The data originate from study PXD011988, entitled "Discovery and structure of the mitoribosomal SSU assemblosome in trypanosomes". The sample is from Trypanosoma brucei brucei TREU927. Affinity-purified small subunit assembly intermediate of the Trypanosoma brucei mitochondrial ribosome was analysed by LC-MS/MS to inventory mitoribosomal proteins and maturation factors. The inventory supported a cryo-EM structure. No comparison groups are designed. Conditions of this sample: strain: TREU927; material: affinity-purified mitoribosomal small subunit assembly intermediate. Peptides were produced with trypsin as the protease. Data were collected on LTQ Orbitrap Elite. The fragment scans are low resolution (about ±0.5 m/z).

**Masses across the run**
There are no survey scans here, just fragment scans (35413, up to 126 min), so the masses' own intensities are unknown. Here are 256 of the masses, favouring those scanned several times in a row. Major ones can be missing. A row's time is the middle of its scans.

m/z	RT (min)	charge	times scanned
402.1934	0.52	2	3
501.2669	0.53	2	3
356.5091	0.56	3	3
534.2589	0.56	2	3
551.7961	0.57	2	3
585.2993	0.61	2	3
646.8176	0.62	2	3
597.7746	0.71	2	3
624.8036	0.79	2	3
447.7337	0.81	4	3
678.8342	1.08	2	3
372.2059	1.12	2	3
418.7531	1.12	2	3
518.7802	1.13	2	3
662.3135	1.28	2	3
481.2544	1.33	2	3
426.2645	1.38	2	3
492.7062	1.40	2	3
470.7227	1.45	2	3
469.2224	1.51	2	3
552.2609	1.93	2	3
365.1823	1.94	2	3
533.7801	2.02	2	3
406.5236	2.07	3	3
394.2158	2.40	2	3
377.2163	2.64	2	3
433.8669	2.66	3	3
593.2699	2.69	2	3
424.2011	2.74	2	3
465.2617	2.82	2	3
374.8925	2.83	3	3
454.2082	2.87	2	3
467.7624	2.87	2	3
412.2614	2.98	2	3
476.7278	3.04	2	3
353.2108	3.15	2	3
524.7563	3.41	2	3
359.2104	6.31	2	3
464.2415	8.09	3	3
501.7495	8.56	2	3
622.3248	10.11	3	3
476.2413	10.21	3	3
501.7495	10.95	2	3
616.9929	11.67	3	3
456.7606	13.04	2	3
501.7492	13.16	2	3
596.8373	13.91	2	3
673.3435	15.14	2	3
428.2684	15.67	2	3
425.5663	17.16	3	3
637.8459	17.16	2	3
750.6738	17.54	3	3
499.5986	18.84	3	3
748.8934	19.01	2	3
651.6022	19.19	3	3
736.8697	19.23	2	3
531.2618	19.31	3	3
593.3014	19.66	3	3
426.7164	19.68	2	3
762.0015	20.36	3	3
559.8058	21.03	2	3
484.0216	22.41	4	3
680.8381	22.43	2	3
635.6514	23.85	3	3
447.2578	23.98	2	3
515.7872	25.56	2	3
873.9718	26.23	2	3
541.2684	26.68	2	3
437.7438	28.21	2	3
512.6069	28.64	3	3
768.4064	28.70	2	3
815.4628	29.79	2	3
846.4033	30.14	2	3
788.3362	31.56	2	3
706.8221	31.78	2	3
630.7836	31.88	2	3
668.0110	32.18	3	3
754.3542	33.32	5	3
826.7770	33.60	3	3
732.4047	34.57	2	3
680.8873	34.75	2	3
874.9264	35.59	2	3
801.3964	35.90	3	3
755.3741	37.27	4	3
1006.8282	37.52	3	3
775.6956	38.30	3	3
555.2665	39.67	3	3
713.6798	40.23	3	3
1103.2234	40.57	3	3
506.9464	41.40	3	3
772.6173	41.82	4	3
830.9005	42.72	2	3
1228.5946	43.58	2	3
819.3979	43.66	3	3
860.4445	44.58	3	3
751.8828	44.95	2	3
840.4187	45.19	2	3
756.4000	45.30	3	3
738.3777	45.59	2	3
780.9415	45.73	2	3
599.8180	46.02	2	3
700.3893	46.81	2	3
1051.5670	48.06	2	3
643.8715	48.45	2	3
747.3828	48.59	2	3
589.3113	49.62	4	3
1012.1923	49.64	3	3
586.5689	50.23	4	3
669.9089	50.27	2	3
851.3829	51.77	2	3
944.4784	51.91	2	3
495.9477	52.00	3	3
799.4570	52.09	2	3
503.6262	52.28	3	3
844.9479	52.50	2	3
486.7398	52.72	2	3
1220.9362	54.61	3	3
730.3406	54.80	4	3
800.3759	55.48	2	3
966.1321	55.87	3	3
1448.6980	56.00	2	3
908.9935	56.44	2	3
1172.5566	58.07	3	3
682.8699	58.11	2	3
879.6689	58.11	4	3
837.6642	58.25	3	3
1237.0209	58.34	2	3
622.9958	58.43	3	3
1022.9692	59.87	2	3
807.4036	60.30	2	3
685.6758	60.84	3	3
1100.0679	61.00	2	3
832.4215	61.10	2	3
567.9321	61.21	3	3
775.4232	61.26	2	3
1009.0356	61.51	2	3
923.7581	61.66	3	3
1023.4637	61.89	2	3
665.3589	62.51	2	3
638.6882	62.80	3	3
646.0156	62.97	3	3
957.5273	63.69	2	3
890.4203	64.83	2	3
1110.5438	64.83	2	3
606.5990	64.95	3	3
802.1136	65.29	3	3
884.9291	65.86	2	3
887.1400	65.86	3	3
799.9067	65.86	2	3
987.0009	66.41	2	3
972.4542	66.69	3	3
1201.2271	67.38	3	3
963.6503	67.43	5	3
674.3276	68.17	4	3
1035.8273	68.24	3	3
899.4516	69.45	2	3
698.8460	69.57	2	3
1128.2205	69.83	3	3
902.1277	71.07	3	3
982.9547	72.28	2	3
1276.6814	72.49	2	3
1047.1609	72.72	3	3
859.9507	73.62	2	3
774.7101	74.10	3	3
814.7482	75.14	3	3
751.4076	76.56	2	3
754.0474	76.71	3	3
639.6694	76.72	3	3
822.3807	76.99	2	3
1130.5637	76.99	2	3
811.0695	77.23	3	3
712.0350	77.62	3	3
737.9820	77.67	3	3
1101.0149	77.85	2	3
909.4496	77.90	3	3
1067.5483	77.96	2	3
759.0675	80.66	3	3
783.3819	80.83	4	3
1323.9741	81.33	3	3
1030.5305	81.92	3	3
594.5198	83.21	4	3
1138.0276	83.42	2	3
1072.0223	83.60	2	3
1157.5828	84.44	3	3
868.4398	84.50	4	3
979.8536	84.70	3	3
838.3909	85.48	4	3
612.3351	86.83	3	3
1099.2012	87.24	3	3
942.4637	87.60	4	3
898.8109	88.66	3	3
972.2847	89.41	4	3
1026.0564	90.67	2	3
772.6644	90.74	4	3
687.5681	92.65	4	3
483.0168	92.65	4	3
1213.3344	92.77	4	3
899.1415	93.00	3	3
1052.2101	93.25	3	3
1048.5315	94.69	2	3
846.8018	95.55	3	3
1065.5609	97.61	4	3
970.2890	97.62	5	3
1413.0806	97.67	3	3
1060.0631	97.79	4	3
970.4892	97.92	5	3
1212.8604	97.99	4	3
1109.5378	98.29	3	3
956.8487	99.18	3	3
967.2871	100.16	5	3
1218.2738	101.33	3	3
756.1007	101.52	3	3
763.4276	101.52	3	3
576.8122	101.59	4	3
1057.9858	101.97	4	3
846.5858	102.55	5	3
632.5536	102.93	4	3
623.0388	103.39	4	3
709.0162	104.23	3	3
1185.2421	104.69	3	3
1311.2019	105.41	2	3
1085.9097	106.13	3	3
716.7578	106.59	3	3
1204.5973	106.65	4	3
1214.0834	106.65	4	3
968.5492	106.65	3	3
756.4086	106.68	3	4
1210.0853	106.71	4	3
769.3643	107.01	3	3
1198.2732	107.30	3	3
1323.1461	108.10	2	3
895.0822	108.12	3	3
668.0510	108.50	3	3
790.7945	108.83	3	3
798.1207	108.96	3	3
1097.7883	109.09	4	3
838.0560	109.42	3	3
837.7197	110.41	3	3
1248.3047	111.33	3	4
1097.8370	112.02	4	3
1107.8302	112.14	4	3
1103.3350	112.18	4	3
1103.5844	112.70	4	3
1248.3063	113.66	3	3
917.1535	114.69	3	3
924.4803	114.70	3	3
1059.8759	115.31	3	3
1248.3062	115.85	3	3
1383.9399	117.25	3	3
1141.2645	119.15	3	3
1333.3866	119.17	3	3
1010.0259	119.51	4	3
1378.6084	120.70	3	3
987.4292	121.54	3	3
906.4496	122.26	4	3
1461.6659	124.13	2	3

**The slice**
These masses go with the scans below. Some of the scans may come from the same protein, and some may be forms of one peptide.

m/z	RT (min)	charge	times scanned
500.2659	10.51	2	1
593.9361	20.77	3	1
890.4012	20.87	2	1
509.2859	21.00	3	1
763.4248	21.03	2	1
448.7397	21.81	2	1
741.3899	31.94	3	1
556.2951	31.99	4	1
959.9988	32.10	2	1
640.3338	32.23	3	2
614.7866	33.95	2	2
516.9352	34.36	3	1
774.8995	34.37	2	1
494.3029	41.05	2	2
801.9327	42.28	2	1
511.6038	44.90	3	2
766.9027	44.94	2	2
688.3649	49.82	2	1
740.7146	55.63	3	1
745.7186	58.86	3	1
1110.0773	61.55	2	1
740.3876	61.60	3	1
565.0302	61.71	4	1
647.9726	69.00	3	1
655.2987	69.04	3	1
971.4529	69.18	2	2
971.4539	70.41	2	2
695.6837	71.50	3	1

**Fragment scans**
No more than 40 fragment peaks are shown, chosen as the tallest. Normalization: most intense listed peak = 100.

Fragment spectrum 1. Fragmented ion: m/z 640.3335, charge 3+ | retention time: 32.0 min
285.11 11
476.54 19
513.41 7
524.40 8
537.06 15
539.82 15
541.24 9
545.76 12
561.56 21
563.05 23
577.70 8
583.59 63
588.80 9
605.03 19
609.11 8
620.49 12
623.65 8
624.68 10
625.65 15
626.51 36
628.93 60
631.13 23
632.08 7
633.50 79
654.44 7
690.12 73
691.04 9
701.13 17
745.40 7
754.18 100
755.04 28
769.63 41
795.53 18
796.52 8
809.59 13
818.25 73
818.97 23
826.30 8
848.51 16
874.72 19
Peak annotations:
- y_6, 795.53
- y_9++, 561.56
- y_10++, 605.03
- y_11++, 633.50
- y_12++, 690.12
- y_13++, 754.18
- y_14++, 818.25
- y_14+++, 545.76
- y_15++, 874.72
- y_15+++, 583.59
- b_3, 285.11
- b_5, 541.24
- b_6, 654.44
- b_11++, 563.05
- a_5, 513.41
- y_6 isotope, 796.52
Candidates:
1) GNLQQLGSGLRPTVYC(cam)R (99%)
Protein: Uncharacterized protein (Tb05.1P6.750, Q57ZP8)

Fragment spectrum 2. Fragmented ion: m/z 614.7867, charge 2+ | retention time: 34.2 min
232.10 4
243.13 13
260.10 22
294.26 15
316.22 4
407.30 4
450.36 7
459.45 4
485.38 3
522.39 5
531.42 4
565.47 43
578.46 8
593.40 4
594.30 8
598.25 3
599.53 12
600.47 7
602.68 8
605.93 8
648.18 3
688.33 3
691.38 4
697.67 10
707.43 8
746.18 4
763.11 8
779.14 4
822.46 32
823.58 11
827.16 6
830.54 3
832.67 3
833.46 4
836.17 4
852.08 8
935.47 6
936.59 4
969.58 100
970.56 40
Peak annotations:
- y_2, 294.26
- y_4, 450.36
- y_5, 578.46
- y_6, 707.43
- y_7, 822.46
- y_8, 969.58
- y_8++, 485.38
- y_9++, 565.47
- b_2, 260.10
- b_3, 407.30
- b_4, 522.39
- b_8, 935.47
- b_2-NH3, 243.13
- a_2, 232.10
- precursor-H2O++, 605.93
- y_7 isotope, 823.58
- b_8 isotope, 936.59
- y_8 isotope, 970.56
Candidates:
1) VC(cam)FDEQGVFK (99%)
Protein: Uncharacterized protein (Tb05.1P6.750, Q57ZP8)

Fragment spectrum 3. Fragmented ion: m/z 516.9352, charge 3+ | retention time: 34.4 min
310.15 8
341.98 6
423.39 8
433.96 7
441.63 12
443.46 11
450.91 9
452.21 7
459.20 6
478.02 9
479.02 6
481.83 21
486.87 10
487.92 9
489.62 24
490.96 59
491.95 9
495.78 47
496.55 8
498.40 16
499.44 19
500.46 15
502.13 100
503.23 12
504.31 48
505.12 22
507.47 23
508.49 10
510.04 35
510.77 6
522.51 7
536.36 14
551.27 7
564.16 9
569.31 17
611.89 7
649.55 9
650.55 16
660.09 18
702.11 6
Peak annotations:
- y_2, 310.15
- y_3, 423.39
- y_4, 536.36
- y_5, 649.55
- y_8++, 490.96
- b_5, 569.31
- b_8++, 450.91
- b_9++, 507.47
- b_10++, 564.16
- b_12++, 702.11
- b_5-H2O, 551.27
- b_9-H2O++, 498.40
Candidates:
1) AC(cam)HSLPSM(ox)LLLYK (99%)
Protein: Uncharacterized protein (Tb05.1P6.750, Q57ZP8)

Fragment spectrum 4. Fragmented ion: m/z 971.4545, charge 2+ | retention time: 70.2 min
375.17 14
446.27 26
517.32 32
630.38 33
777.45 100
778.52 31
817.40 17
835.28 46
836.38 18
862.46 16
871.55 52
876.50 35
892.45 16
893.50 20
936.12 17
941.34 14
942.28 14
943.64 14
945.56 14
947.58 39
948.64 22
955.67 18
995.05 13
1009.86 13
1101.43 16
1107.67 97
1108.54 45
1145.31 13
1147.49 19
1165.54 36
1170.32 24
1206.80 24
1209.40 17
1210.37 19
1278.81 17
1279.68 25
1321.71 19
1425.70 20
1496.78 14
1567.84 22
Peak annotations:
- y_3, 375.17
- y_4, 446.27
- y_5, 517.32
- y_6, 630.38
- y_7, 777.45
- y_8, 876.50
- y_9, 947.58
- y_10, 1107.67
- y_11, 1206.80
- y_12, 1321.71
- y_16++, 871.55
- y_17++, 936.12
- b_8, 835.28
- b_11, 1165.54
- b_13, 1425.70
- b_14, 1496.78
- b_15, 1567.84
- y_16-H2O++, 862.46
- b_8-H2O, 817.40
- b_11-H2O, 1147.49
- y_7 isotope, 778.52
- b_8 isotope, 836.38
- y_9 isotope, 948.64
- y_10 isotope, 1108.54
Candidates:
1) AEFGDTDVC(cam)AVFLAAAER (99%)
Protein: Uncharacterized protein (Tb05.1P6.750, Q57ZP8)

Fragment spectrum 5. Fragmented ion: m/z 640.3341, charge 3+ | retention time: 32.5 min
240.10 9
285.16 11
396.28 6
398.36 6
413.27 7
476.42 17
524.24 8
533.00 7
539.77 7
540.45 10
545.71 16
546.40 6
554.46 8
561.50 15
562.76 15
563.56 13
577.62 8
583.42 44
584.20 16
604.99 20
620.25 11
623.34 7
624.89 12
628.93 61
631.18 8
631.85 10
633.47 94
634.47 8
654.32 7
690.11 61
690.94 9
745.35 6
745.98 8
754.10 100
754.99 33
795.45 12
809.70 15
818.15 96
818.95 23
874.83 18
Same precursor as scan 1 and at about the same time. The peaks in common include scan 1's y_10++, y_11++, y_12++, y_13++, y_14++, y_14+++, y_15++ and y_15+++.
Peak annotations:
- y_6, 795.45
- y_6++, 398.36
- y_8++, 533.00
- y_9++, 561.50
- y_10++, 604.99
- y_11++, 633.47
- y_12++, 690.11
- y_13++, 754.10
- y_14++, 818.15
- y_14+++, 545.71
- y_15++, 874.83
- y_15+++, 583.42
- b_3, 285.16
- b_4, 413.27
- b_6, 654.32
- b_11++, 562.76
- b_4-NH3, 396.28
Candidates:
1) GNLQQLGSGLRPTVYC(cam)R (99%)
Protein: Uncharacterized protein (Tb05.1P6.750, Q57ZP8)

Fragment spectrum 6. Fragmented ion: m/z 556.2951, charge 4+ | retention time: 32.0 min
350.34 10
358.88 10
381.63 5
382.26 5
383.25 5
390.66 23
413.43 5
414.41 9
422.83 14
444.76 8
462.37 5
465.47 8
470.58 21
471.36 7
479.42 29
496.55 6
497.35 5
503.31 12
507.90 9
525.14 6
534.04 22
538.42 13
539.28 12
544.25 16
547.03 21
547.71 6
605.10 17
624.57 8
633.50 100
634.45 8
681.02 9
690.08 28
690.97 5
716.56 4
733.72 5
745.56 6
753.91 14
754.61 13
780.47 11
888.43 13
Relative to scan 5, this peptide measures about 303.17 Da heavier. Shared peaks include that scan's y_10++, y_11++ and y_12++. Moved by the same mass: scan 5's b_4 to 716.56 (b_6 here).
Peak annotations:
- y_10++, 605.10
- y_11++, 633.50
- y_12++, 690.08
- b_6, 716.56
- b_6++, 358.88
- b_8++, 479.42
- b_9++, 507.90
- b_7++ or y_11+++, 422.83
- y_13++ or b_14-H2O++, 753.91
Candidates:
1) FRGNLQQLGSGLRPTVYC(cam)R (60%)
Protein: Uncharacterized protein (Tb05.1P6.750, Q57ZP8), if the peptide is right

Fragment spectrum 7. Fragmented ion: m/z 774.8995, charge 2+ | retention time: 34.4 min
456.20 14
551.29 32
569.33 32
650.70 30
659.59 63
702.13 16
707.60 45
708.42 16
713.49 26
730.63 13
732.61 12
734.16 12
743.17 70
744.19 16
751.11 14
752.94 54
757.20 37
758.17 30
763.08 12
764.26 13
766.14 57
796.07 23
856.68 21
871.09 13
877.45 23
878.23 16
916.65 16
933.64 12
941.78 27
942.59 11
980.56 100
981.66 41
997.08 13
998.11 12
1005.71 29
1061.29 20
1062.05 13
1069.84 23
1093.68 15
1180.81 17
Peak annotations:
- y_8, 980.56
- y_9, 1093.68
- y_10, 1180.81
- y_11++, 659.59
- b_4, 456.20
- b_5, 569.33
- b_5-H2O, 551.29
- precursor-H2O++, 766.14
- y_8 isotope, 981.66
Candidates:
1) AC(cam)HSLPSM(ox)LLLYK (99%)
Protein: Uncharacterized protein (Tb05.1P6.750, Q57ZP8)

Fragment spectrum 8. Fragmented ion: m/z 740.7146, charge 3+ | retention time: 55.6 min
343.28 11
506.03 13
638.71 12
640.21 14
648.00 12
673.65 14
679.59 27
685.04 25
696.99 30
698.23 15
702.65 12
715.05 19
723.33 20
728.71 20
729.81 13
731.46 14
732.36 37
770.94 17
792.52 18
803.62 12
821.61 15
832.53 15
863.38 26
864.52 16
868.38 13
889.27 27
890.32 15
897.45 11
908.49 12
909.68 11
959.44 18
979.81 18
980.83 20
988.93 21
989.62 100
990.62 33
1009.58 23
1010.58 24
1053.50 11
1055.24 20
Peak annotations: no ion series assigned
Candidates: not identified

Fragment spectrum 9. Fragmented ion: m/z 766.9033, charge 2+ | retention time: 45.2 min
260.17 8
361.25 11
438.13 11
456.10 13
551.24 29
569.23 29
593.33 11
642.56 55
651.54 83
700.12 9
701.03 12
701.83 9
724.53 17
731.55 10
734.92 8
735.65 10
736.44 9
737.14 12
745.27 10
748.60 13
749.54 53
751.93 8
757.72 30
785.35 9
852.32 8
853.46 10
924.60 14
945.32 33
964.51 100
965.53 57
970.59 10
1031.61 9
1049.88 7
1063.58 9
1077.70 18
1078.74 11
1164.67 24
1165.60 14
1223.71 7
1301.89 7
Against scan 7, this peptide measures about 15.99 Da lighter. Recurring here: scan 7's b_4 and b_5. Moved by the same mass, divided by the ion's charge: that scan's y_8 to 964.51, y_9 to 1077.70, y_10 to 1164.67, y_11++ to 651.54.
Peak annotations:
- y_8, 964.51
- y_9, 1077.70
- y_10, 1164.67
- y_11, 1301.89
- y_11++, 651.54
- y_12++, 731.55
- b_4, 456.10
- b_5, 569.23
- b_11, 1223.71
- y_11-H2O++, 642.56
- b_4-H2O, 438.13
- b_5-H2O, 551.24
- precursor-H2O++, 757.72
- y_8 isotope, 965.53
- y_9 isotope, 1078.74
- y_10 isotope, 1165.60
Candidates:
1) AC(cam)HSLPSMLLLYK (99%)
Protein: Uncharacterized protein (Tb05.1P6.750, Q57ZP8)

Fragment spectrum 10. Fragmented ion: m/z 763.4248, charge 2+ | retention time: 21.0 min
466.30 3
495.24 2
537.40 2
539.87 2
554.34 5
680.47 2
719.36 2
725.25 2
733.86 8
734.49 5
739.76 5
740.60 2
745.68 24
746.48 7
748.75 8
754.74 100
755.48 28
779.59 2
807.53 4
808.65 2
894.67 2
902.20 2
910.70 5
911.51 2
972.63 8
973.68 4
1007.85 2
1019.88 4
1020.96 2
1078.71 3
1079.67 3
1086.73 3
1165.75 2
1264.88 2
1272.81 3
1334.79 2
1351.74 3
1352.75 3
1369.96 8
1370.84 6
Peak annotations:
- y_7, 719.36
- y_10, 972.63
- y_11, 1086.73
- y_13, 1272.81
- y_14, 1369.96
- b_5, 554.34
- b_8, 807.53
- b_11, 1078.71
- b_12, 1165.75
- y_14-NH3, 1352.75
- b_5-NH3, 537.40
- b_14-NH3, 1334.79
- a_7, 680.47
- a_8, 779.59
- precursor-H2O++, 754.74
- b_8 isotope, 808.65
- y_10 isotope, 973.68
- y_14 isotope, 1370.84
Candidates:
1) RPSVNPGVSLASVSR (99%)
Protein: Uncharacterized protein (Tb05.1P6.750, Q57ZP8)

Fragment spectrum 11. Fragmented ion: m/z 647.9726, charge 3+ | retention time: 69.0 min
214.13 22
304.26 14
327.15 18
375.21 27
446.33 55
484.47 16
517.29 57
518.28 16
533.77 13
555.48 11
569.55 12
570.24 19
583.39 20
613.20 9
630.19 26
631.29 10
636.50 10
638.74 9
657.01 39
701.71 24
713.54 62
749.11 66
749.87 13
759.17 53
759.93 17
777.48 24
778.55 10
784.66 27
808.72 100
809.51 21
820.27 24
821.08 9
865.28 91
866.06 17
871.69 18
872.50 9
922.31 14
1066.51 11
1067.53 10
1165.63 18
Same neutral mass as scan 4, at another charge. Shared peaks include scan 4's b_11, y_3, y_4, y_5, y_7 and y_16++.
Peak annotations:
- y_2, 304.26
- y_3, 375.21
- y_4, 446.33
- y_5, 517.29
- y_7, 777.48
- y_16++, 871.69
- b_10, 1066.51
- b_10++, 533.77
- b_11, 1165.63
- b_11++, 583.39
- b_12++, 657.01
- b_13++, 713.54
- b_14++, 749.11
- b_15++, 784.66
- b_16++, 820.27
- y_5 isotope, 518.28
- y_7 isotope, 778.55
Candidates:
1) AEFGDTDVC(cam)AVFLAAAER (90%)
Protein: Uncharacterized protein (Tb05.1P6.750, Q57ZP8)

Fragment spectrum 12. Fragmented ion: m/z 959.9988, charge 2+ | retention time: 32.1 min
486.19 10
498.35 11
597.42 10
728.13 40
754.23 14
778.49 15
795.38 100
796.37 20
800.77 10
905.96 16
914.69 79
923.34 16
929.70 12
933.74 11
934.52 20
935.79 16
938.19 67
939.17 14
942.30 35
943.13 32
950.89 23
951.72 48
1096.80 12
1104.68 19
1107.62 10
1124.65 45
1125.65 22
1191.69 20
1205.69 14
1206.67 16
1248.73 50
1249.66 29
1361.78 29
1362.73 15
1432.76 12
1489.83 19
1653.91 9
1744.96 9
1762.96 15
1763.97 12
Peak annotations:
- y_3, 498.35
- y_4, 597.42
- y_6, 795.38
- y_13++, 754.23
- b_11, 1124.65
- b_16, 1744.96
- y_6-NH3, 778.49
- y_7-NH3, 934.52
- y_9-NH3, 1104.68
- y_10-NH3, 1191.69
- y_11-NH3, 1248.73
- y_12-NH3, 1361.78
- y_13-NH3, 1489.83
- b_11-NH3, 1107.62
- precursor-H2O++, 950.89
- y_6 isotope, 796.37
- b_11 isotope, 1125.65
- y_11-NH3 isotope, 1249.66
- y_12-NH3 isotope, 1362.73
Candidates:
1) GNLQQLGSGLRPTVYC(cam)R (90%)
Protein: Uncharacterized protein (Tb05.1P6.750, Q57ZP8)

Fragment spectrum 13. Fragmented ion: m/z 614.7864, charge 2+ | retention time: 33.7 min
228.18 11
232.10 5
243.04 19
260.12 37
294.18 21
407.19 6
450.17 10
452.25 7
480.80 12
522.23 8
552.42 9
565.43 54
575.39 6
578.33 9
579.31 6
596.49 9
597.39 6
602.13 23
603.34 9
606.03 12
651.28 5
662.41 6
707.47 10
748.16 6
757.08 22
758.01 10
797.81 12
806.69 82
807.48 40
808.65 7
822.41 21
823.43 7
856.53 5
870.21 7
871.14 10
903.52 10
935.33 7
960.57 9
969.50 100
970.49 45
The same precursor as scan 2. Recurring here: that scan's b_8, y_2, y_4, y_5, y_6, y_7, y_8 and y_9++.
Peak annotations:
- y_2, 294.18
- y_4, 450.17
- y_5, 578.33
- y_6, 707.47
- y_7, 822.41
- y_8, 969.50
- y_9++, 565.43
- b_2, 260.12
- b_3, 407.19
- b_4, 522.23
- b_5, 651.28
- b_8, 935.33
- a_2, 232.10
- precursor-H2O++, 606.03
- y_7 isotope, 823.43
- y_8 isotope, 970.49
Candidates:
1) VC(cam)FDEQGVFK (99%)
Protein: Uncharacterized protein (Tb05.1P6.750, Q57ZP8)

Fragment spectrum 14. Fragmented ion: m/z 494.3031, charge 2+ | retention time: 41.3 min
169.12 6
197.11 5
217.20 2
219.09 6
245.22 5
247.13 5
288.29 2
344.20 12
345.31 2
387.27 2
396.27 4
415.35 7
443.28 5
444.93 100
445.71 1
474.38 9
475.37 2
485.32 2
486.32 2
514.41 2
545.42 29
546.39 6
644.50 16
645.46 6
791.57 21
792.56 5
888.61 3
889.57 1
Peak annotations:
- y_2, 288.29
- y_3, 387.27
- y_4, 474.38
- y_5, 545.42
- y_6, 644.50
- y_7, 791.57
- y_7++, 396.27
- y_8, 888.61
- y_8++, 444.93
- b_2, 197.11
- b_3, 344.20
- b_4, 443.28
- b_5, 514.41
- a_2, 169.12
- a_4, 415.35
- y_4 isotope, 475.37
- y_5 isotope, 546.39
- y_6 isotope, 645.46
- y_7 isotope, 792.56
- y_8 isotope, 889.57
Candidates:
1) VPFVASVLR (99%)
Protein: Uncharacterized protein (Tb05.1P6.750, Q57ZP8)

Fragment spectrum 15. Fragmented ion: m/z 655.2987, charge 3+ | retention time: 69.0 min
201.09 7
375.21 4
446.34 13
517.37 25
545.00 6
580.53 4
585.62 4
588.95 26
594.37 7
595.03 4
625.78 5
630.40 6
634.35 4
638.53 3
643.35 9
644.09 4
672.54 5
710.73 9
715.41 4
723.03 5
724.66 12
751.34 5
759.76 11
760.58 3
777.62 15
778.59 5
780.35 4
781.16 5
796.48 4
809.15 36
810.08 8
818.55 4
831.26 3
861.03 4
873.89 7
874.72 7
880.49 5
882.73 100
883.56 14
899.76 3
Compared with scan 11, this peptide measures about 21.98 Da heavier. The peaks in common include scan 11's y_3, y_4, y_5 and y_7. Shifted by that mass, divided by the ion's charge: scan 11's b_11++ to 594.37, b_13++ to 724.66, b_14++ to 759.76, y_16++ to 882.73.
Peak annotations:
- y_3, 375.21
- y_4, 446.34
- y_5, 517.37
- y_6, 630.40
- y_7, 777.62
- y_12++, 672.54
- y_13++, 723.03
- y_14++, 780.35
- y_15++, 809.15
- y_16++, 882.73
- b_2, 201.09
- b_11++, 594.37
- b_13++, 724.66
- b_14++, 759.76
- b_13-H2O++, 715.41
- y_7 isotope, 778.59
Candidates:
1) AEFGDTDVC(cam)AVFLAAAER plus a sodium ion in place of a proton (+21.982 Da), site not determined (90%)
Protein: Uncharacterized protein (Tb05.1P6.750, Q57ZP8)

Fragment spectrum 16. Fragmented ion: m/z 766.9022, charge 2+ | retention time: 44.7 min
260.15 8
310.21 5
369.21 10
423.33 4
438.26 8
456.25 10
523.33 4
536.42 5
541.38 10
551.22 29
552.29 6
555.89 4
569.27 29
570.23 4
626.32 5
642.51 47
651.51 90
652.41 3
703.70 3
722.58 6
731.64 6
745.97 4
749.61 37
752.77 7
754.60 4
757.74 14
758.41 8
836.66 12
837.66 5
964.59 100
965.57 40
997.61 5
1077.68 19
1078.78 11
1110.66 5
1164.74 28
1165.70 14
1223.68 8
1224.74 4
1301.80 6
The same precursor as scan 9. Shared peaks include scan 9's b_5, b_11, y_8, y_9, y_10, y_11, y_11++ and y_12++.
Peak annotations:
- y_2, 310.21
- y_3, 423.33
- y_4, 536.42
- y_8, 964.59
- y_9, 1077.68
- y_10, 1164.74
- y_11, 1301.80
- y_11++, 651.51
- y_12++, 731.64
- b_3, 369.21
- b_4, 456.25
- b_5, 569.27
- b_9, 997.61
- b_10, 1110.66
- b_10++, 555.89
- b_11, 1223.68
- y_11-H2O++, 642.51
- y_12-H2O++, 722.58
- b_4-H2O, 438.26
- b_5-H2O, 551.22
- a_5, 541.38
- precursor-H2O++, 757.74
- b_5 isotope, 570.23
- y_8 isotope, 965.57
- y_9 isotope, 1078.78
- y_10 isotope, 1165.70
- b_11 isotope, 1224.74
Candidates:
1) AC(cam)HSLPSMLLLYK (99%)
Protein: Uncharacterized protein (Tb05.1P6.750, Q57ZP8)

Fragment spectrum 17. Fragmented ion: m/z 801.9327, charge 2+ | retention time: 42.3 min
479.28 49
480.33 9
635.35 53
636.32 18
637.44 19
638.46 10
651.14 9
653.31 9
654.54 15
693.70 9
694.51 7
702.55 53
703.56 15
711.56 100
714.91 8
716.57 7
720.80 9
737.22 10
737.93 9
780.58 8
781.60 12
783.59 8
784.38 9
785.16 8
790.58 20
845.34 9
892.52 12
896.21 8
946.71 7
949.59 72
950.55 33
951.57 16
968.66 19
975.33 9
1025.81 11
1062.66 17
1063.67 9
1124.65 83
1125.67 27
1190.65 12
Relative to scan 1, the neutral mass is about 316.13 Da lighter. Shared peaks include that scan's b_6. Moved by the same mass, divided by the ion's charge: that scan's y_6 to 479.28 (y_4 here), y_15++ to 716.57 (y_13++ here).
Peak annotations:
- y_4, 479.28
- y_5, 635.35
- y_8, 892.52
- y_9, 949.59
- y_10, 1062.66
- y_11, 1190.65
- y_13++, 716.57
- b_6, 654.54
- b_10, 968.66
- b_11, 1124.65
- b_6-NH3, 637.44
- b_8-H2O, 780.58
- b_7 or b_14++, 711.56
- y_4 isotope, 480.33
- b_6-NH3 isotope, 638.46
- y_9 isotope, 950.55
- y_10 isotope, 1063.67
- b_11 isotope, 1125.67
Candidates:
1) GNLQQLGSGLRPTVY (99%)
Protein: Uncharacterized protein (Tb05.1P6.750, Q57ZP8)

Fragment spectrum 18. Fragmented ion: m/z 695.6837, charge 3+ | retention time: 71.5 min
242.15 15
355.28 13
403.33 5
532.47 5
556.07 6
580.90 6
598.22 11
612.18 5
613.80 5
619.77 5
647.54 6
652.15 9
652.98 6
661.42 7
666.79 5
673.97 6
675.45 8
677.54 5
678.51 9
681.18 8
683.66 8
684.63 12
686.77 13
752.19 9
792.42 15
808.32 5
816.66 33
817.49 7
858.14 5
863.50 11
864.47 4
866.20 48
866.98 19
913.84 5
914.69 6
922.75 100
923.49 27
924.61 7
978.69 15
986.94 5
Peak annotations:
- y_3, 403.33
- y_4, 532.47
- y_5, 661.42
- y_6, 792.42
- y_11++, 684.63
- y_13++, 816.66
- y_14++, 866.20
- y_15++, 922.75
- b_2, 242.15
- b_3, 355.28
- b_11++, 647.54
- y_11-H2O++, 675.45
- y_7 or b_7-H2O, 863.50
Candidates:
1) LQLVELYNNLAMEEVER and a sodium ion in place of a proton (+21.982 Da), position not fixed by the fragments (90%)
Protein: Uncharacterized protein (Tb05.1P6.750, Q57ZP8)

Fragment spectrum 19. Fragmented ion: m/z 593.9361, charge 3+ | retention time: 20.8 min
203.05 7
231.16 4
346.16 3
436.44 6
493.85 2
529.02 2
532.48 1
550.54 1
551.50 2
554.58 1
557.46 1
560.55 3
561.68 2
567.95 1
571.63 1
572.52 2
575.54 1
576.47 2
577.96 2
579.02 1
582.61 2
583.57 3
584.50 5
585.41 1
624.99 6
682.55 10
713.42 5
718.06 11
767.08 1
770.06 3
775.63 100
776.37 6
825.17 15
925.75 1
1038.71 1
Peak annotations:
- y_7++, 436.44
- y_10++, 624.99
- y_11++, 682.55
- y_12++, 718.06
- y_13++, 775.63
- y_14++, 825.17
- b_2, 231.16
- b_3, 346.16
- b_7-H2O, 776.37
- a_2, 203.05
Candidates:
1) MVDADFDDQRPVSER (99%)
Protein: Uncharacterized protein (Tb05.1P6.750, Q57ZP8)

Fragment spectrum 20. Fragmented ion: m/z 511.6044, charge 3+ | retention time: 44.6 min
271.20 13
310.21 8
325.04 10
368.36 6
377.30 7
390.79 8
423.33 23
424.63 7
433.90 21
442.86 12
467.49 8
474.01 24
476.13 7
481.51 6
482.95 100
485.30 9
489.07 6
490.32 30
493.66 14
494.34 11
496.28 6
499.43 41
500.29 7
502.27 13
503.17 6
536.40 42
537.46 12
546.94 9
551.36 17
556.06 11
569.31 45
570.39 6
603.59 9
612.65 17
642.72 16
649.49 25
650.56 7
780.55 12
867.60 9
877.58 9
Same neutral mass as scan 16, in a different charge state and at about the same time. Shared peaks include scan 16's b_5, b_10++, y_2, y_3 and y_4.
Peak annotations:
- y_2, 310.21
- y_3, 423.33
- y_4, 536.40
- y_5, 649.49
- y_6, 780.55
- y_6++, 390.79
- y_7, 867.60
- y_8++, 482.95
- b_5, 569.31
- b_7++, 377.30
- b_8++, 442.86
- b_9++, 499.43
- b_10++, 556.06
- b_11++, 612.65
- y_8-H2O++, 474.01
- b_5-H2O, 551.36
- b_7-H2O++, 368.36
- b_8-H2O++, 433.90
- b_9-H2O++, 490.32
- b_10-H2O++, 546.94
- b_11-H2O++, 603.59
- y_4 isotope, 537.46
- b_5 isotope, 570.39
- y_5 isotope, 650.56
Candidates:
1) AC(cam)HSLPSMLLLYK (99%)
Protein: Uncharacterized protein (Tb05.1P6.750, Q57ZP8)

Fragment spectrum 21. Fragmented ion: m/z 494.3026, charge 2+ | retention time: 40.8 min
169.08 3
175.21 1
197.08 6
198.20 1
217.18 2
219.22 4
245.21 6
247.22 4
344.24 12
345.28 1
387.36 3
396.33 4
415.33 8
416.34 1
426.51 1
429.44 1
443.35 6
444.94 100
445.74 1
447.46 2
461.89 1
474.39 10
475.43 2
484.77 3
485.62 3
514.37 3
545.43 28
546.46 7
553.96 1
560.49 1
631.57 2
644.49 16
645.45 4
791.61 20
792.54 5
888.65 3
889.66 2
Same precursor as scan 14. The peaks in common include that scan's y_3, y_4, y_5, y_6, y_7, y_7++, y_8 and y_8++.
Peak annotations:
- y_1, 175.21
- y_3, 387.36
- y_4, 474.39
- y_5, 545.43
- y_6, 644.49
- y_7, 791.61
- y_7++, 396.33
- y_8, 888.65
- y_8++, 444.94
- b_2, 197.08
- b_3, 344.24
- b_4, 443.35
- b_5, 514.37
- a_2, 169.08
- a_4, 415.33
- y_4 isotope, 475.43
- y_5 isotope, 546.46
- y_6 isotope, 645.45
- y_7 isotope, 792.54
- y_8 isotope, 889.66
Candidates:
1) VPFVASVLR (99%)
Protein: Uncharacterized protein (Tb05.1P6.750, Q57ZP8)

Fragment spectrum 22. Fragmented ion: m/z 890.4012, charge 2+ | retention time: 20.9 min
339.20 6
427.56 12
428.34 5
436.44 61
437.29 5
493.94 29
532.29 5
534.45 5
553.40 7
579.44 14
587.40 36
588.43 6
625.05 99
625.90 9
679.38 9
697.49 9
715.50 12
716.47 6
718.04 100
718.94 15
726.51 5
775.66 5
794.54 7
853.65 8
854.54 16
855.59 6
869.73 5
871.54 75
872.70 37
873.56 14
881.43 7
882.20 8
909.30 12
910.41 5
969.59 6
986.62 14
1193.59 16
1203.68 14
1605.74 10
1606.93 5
Same neutral mass as scan 19, in a different charge state and at about the same time. Recurring here: scan 19's y_7++, y_10++, y_12++ and y_13++.
Peak annotations:
- y_5, 587.40
- y_7, 871.54
- y_7++, 436.44
- y_8, 986.62
- y_8++, 493.94
- y_10++, 625.05
- y_12++, 718.04
- y_13++, 775.66
- b_5, 532.29
- b_6, 679.38
- b_8, 909.30
- b_10, 1193.59
- b_14, 1605.74
- y_6-NH3, 726.51
- y_7-H2O, 853.65
- y_7-NH3, 854.54
- y_7-H2O++, 427.56
- y_8-NH3, 969.59
- y_5 isotope, 588.43
- y_7-NH3 isotope, 855.59
- y_7 isotope, 872.70
- b_8 isotope, 910.41
- b_14 isotope, 1606.93
Candidates:
1) MVDADFDDQRPVSER (99%)
Protein: Uncharacterized protein (Tb05.1P6.750, Q57ZP8)

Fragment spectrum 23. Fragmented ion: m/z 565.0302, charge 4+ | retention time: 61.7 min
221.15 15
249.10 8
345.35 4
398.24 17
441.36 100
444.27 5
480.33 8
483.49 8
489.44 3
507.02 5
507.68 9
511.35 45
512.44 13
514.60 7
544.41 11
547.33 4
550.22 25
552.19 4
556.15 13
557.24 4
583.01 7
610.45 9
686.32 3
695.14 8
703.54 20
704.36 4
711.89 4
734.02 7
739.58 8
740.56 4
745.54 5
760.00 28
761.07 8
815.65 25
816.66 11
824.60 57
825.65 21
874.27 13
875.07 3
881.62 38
Peak annotations:
- y_3, 441.36
- y_3++, 221.15
- y_8++, 507.68
- y_11++, 703.54
- y_12++, 760.00
- y_13++, 824.60
- y_14++, 874.27
- b_3, 398.24
- b_4, 511.35
- b_5, 610.45
- b_6, 739.58
- y_4-H2O, 552.19
- y_13-H2O++, 815.65
- b_4 isotope, 512.44
- b_6 isotope, 740.56
Candidates:
1) RLQLVELYNNLAMEEVER, carrying a calcium ion in place of two protons (+37.947 Da) at an undetermined site (40%)
Protein: Uncharacterized protein (Tb05.1P6.750, Q57ZP8), if the peptide is right

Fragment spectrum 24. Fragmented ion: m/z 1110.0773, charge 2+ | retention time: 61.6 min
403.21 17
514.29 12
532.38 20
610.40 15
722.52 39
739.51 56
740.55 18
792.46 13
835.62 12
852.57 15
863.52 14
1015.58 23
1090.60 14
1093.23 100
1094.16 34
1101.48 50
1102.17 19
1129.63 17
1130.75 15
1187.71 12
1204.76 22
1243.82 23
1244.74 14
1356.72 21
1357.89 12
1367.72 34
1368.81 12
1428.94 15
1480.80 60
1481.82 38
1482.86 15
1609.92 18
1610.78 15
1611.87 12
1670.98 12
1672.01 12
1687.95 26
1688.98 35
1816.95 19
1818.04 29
Relative to scan 18, the neutral mass is about 134.11 Da heavier. Shared peaks include that scan's y_3, y_4 and y_6.
Peak annotations:
- y_3, 403.21
- y_4, 532.38
- y_6, 792.46
- y_7, 863.52
- y_9, 1090.60
- y_10, 1204.76
- y_11, 1367.72
- y_12, 1480.80
- y_13, 1609.92
- b_5, 610.40
- b_6, 739.51
- b_7, 852.57
- b_8, 1015.58
- b_9, 1129.63
- b_10, 1243.82
- b_11, 1356.72
- b_14, 1687.95
- b_15, 1816.95
- y_4-H2O, 514.29
- y_10-NH3, 1187.71
- b_6-NH3, 722.52
- b_7-NH3, 835.62
- b_14-NH3, 1670.98
- precursor-H2O++, 1101.48
- b_6 isotope, 740.55
- b_10 isotope, 1244.74
- b_11 isotope, 1357.89
- y_11 isotope, 1368.81
- y_12 isotope, 1481.82
- y_13 isotope, 1610.78
- b_14-NH3 isotope, 1672.01
Candidates:
1) RLQLVELYNNLAMEEVER (99%)
Protein: Uncharacterized protein (Tb05.1P6.750, Q57ZP8)

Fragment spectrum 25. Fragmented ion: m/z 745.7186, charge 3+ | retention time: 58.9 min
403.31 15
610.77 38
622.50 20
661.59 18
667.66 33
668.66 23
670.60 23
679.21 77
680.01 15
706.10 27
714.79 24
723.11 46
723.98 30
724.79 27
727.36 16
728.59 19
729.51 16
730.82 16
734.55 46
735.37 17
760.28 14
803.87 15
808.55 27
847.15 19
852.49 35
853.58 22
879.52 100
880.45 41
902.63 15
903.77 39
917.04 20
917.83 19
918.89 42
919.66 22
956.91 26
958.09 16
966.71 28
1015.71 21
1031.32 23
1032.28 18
Compared with scan 24, this peptide measures about 15.99 Da heavier. The peaks in common include scan 24's b_8 and y_3. Moved by the same mass: that scan's y_6 to 808.55, y_7 to 879.52.
Peak annotations:
- y_3, 403.31
- y_5, 661.59
- y_6, 808.55
- y_7, 879.52
- y_10++, 610.77
- b_8, 1015.71
- b_10++, 622.50
- b_11++, 679.21
- b_12++, 714.79
- b_15++, 917.04
- b_16++, 966.71
- b_14++ or b_7, 852.49
- b_17++ or y_17-H2O++, 1031.32
- y_7 isotope, 880.45
Candidates:
1) RLQLVELYNNLAM(ox)EEVER (99%)
Protein: Uncharacterized protein (Tb05.1P6.750, Q57ZP8)

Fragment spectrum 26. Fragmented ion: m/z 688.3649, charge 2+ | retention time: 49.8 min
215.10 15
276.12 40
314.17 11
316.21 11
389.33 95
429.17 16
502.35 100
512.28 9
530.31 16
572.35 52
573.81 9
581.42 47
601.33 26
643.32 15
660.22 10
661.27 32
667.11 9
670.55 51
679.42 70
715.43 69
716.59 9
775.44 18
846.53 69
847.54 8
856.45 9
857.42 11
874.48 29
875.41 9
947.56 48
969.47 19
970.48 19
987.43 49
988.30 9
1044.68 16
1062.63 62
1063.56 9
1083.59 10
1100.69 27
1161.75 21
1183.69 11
Peak annotations:
- y_2, 276.12
- y_3, 389.33
- y_4, 502.35
- y_5, 601.33
- y_6, 715.43
- y_7, 846.53
- y_8, 947.56
- y_9, 1062.63
- y_10, 1161.75
- y_10++, 581.42
- b_2, 215.10
- b_3, 314.17
- b_4, 429.17
- b_5, 530.31
- b_6, 661.27
- b_7, 775.44
- b_8, 874.48
- b_9, 987.43
- b_10, 1100.69
- b_5-H2O, 512.28
- b_6-H2O, 643.32
- b_8-H2O, 856.45
- b_8-NH3, 857.42
- b_9-H2O, 969.47
- b_9-NH3, 970.48
- b_10-NH3, 1083.59
- b_11-H2O, 1183.69
- precursor-H2O++, 679.42
- y_6 isotope, 716.59
- y_7 isotope, 847.54
- b_8 isotope, 875.41
- b_9 isotope, 988.30
- y_9 isotope, 1063.56
Candidates:
1) VDVDTMNVLLTR (99%)
Protein: Uncharacterized protein (Tb05.1P6.750, Q57ZP8)

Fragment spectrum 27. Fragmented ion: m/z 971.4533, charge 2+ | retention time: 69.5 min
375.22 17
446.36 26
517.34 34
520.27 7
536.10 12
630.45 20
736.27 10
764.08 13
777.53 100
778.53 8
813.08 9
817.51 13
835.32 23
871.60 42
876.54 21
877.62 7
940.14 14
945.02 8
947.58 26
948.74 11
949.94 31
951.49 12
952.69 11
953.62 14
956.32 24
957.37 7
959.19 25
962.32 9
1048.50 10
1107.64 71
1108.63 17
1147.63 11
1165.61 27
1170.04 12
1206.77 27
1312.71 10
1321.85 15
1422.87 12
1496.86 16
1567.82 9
Same precursor as scan 4. Recurring here: scan 4's y_6, y_7, y_8, y_9, y_10, y_11, y_12 and y_16++.
Peak annotations:
- y_3, 375.22
- y_4, 446.36
- y_5, 517.34
- y_6, 630.45
- y_7, 777.53
- y_8, 876.54
- y_9, 947.58
- y_10, 1107.64
- y_11, 1206.77
- y_12, 1321.85
- y_13, 1422.87
- y_16++, 871.60
- b_5, 520.27
- b_7, 736.27
- b_8, 835.32
- b_11, 1165.61
- b_12, 1312.71
- b_14, 1496.86
- b_15, 1567.82
- b_8-H2O, 817.51
- b_10-H2O, 1048.50
- b_11-H2O, 1147.63
- y_7 isotope, 778.53
- y_8 isotope, 877.62
- y_9 isotope, 948.74
- y_10 isotope, 1108.63
Candidates:
1) AEFGDTDVC(cam)AVFLAAAER (99%)
Protein: Uncharacterized protein (Tb05.1P6.750, Q57ZP8)

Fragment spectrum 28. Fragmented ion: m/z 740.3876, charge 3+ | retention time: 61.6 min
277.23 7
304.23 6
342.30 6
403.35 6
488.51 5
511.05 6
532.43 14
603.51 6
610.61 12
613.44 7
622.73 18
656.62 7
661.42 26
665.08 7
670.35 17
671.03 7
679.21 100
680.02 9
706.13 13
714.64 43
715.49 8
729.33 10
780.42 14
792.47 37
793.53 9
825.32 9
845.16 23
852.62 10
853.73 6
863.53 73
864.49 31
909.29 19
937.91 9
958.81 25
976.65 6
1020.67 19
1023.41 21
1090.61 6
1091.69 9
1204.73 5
The same neutral mass as scan 24, in a different charge state and at about the same time. Recurring here: scan 24's b_5, b_7, y_3, y_4, y_6, y_7, y_9 and y_10.
Peak annotations:
- y_2, 304.23
- y_3, 403.35
- y_4, 532.43
- y_5, 661.42
- y_6, 792.47
- y_7, 863.53
- y_8, 976.65
- y_9, 1090.61
- y_10, 1204.73
- b_5, 610.61
- b_7, 852.62
- b_10++, 622.73
- b_11++, 679.21
- b_12++, 714.64
- b_13++, 780.42
- b_15++, 909.29
- b_16++, 958.81
- b_10-H2O++, 613.44
- b_17++ or y_17-H2O++, 1023.41
- y_6 isotope, 793.53
- b_7 isotope, 853.73
- y_7 isotope, 864.49
Candidates:
1) RLQLVELYNNLAMEEVER (99%)
Protein: Uncharacterized protein (Tb05.1P6.750, Q57ZP8)

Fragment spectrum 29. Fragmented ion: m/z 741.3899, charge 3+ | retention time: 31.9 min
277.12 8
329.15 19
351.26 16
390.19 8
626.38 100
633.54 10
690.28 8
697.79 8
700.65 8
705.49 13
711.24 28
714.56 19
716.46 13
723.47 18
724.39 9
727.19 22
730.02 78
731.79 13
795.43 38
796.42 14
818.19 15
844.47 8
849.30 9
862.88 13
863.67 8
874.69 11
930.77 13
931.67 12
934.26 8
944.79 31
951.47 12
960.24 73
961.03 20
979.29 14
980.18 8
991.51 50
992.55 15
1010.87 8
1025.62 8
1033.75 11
Against scan 5, this peptide measures about 303.17 Da heavier. The peaks in common include that scan's y_6, y_11++, y_12++, y_14++ and y_15++. Shifted by that mass, divided by the ion's charge: scan 5's b_4 to 716.46 (b_6 here), b_11++ to 714.56 (b_13++ here).
Peak annotations:
- y_6, 795.43
- y_7, 951.47
- y_11++, 633.54
- y_12++, 690.28
- y_14++, 818.19
- y_15++, 874.69
- y_17++, 960.24
- b_6, 716.46
- b_7, 844.47
- b_13++, 714.56
- b_16++, 862.88
- b_17++, 944.79
- b_13-H2O++, 705.49
- y_6 isotope, 796.42
Candidates:
1) FRGNLQQLGSGLRPTVYC(cam)R (99%)
Protein: Uncharacterized protein (Tb05.1P6.750, Q57ZP8)

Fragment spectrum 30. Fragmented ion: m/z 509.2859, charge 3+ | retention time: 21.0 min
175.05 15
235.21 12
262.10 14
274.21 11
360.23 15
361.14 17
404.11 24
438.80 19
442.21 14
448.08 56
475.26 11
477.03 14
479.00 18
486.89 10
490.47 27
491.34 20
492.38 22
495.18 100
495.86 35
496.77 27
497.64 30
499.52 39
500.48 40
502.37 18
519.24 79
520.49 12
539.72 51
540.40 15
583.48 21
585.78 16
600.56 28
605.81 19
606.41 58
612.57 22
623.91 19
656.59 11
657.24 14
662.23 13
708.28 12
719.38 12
Peak annotations:
- y_1, 175.05
- y_2, 262.10
- y_3, 361.14
- y_5, 519.24
- y_7, 719.38
- y_7++, 360.23
- y_10++, 486.89
- b_7, 708.28
- b_8++, 404.11
- b_11++, 539.72
- b_12++, 583.48
- b_10-H2O++, 495.18
- b_13-H2O++, 623.91
- y_4 or b_9++, 448.08
Candidates:
1) RPSVNPGVSLASVSR (98%)
Protein: Uncharacterized protein (Tb05.1P6.750, Q57ZP8)

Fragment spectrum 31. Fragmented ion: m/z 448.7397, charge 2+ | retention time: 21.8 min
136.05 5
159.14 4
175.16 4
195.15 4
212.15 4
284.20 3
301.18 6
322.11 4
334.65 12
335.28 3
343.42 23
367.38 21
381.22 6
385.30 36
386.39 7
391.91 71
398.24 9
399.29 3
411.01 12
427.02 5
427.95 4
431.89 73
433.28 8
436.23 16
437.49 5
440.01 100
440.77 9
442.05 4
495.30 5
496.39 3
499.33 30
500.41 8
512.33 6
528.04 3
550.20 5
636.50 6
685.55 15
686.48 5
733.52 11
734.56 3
Peak annotations:
- y_1, 175.16
- y_3, 385.30
- y_4, 499.33
- y_5, 685.55
- y_5++, 343.42
- y_6++, 391.91
- b_2, 212.15
- b_3, 398.24
- b_4, 512.33
- y_3-H2O, 367.38
- b_2-NH3, 195.15
- b_3-NH3, 381.22
- b_4-NH3, 495.30
- precursor-H2O++, 440.01
- imm. W, 159.14
- y_3 isotope, 386.39
- b_3 isotope, 399.29
- y_4 isotope, 500.41
- y_5 isotope, 686.48
Candidates:
1) NPWNPIR (85%)
Protein: Uncharacterized protein (Tb05.1P6.750, Q57ZP8)

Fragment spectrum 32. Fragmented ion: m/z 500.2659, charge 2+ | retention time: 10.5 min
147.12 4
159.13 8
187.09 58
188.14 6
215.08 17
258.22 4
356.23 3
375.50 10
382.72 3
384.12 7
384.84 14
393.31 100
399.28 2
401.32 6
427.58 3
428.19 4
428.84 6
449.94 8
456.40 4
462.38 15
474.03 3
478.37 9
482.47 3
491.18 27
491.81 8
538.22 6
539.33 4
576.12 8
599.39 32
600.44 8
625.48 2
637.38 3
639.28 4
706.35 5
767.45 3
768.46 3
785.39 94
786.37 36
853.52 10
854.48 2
Peak annotations:
- y_1, 147.12
- y_3, 375.50
- y_4, 462.38
- y_5, 599.39
- y_6, 785.39
- y_6++, 393.31
- y_7++, 449.94
- b_2, 215.08
- b_3, 401.32
- b_4, 538.22
- b_5, 625.48
- b_7, 853.52
- y_2-H2O, 258.22
- y_6-H2O, 767.45
- y_6-NH3, 768.46
- b_6-H2O, 706.35
- a_2, 187.09
- precursor-H2O++, 491.18
- imm. W, 159.13
- y_5 isotope, 600.44
- y_6 isotope, 786.37
- b_7 isotope, 854.48
Candidates:
1) TLWHSVEK (99%)
Protein: Uncharacterized protein (Tb05.1P6.750, Q57ZP8)

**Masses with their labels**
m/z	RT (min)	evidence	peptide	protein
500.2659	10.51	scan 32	TLWHSVEK	Tb05.1P6.750
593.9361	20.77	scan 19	MVDADFDDQRPVSER	Tb05.1P6.750
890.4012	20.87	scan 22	MVDADFDDQRPVSER	Tb05.1P6.750
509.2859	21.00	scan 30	RPSVNPGVSLASVSR	Tb05.1P6.750
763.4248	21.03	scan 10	RPSVNPGVSLASVSR	Tb05.1P6.750
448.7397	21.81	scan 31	NPWNPIR	Tb05.1P6.750
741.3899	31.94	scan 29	FRGNLQQLGSGLRPTVYC(cam)R	Tb05.1P6.750
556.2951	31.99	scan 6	FRGNLQQLGSGLRPTVYC(cam)R (uncertain)	Tb05.1P6.750, if the peptide is right
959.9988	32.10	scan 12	GNLQQLGSGLRPTVYC(cam)R	Tb05.1P6.750
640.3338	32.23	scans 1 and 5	GNLQQLGSGLRPTVYC(cam)R	Tb05.1P6.750
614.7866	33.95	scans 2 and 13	VC(cam)FDEQGVFK	Tb05.1P6.750
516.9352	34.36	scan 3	AC(cam)HSLPSM(ox)LLLYK	Tb05.1P6.750
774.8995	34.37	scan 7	AC(cam)HSLPSM(ox)LLLYK	Tb05.1P6.750
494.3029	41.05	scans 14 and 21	VPFVASVLR	Tb05.1P6.750
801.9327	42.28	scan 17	GNLQQLGSGLRPTVY	Tb05.1P6.750
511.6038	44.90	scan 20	AC(cam)HSLPSMLLLYK	Tb05.1P6.750
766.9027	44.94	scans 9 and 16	AC(cam)HSLPSMLLLYK	Tb05.1P6.750
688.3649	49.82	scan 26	VDVDTMNVLLTR	Tb05.1P6.750
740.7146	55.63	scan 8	unassigned	-
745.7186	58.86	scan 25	RLQLVELYNNLAM(ox)EEVER	Tb05.1P6.750
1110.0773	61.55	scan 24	RLQLVELYNNLAMEEVER	Tb05.1P6.750
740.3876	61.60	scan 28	RLQLVELYNNLAMEEVER	Tb05.1P6.750
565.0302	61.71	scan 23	RLQLVELYNNLAMEEVER with a calcium ion in place of two protons (+37.947 Da) (unlocalised) (only a guess)	Tb05.1P6.750, if the peptide is right
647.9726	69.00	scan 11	AEFGDTDVC(cam)AVFLAAAER	Tb05.1P6.750
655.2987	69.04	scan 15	AEFGDTDVC(cam)AVFLAAAER and a sodium ion in place of a proton (+21.982 Da), position not fixed by the fragments	Tb05.1P6.750
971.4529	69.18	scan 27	AEFGDTDVC(cam)AVFLAAAER	Tb05.1P6.750
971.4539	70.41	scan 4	AEFGDTDVC(cam)AVFLAAAER	Tb05.1P6.750
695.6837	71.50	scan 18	LQLVELYNNLAMEEVER plus a sodium ion in place of a proton (+21.982 Da), site not determined	Tb05.1P6.750

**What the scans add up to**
- Scans 1, 2, 3, 4, 5, 7, 9, 10, 11, 12, 13, 14, 15, 16, 17, 18, 19, 20, 21, 22, 24, 25, 26, 27, 28, 29, 30, 31 and 32: 14 peptides of Uncharacterized protein (Tb05.1P6.750, Q57ZP8). These scans cover residues 76-88, 97-108, 161-178, 195-213, 252-308, 371-378 and 393-409 of its 631 residues. Scans 6 and 23 may belong here too.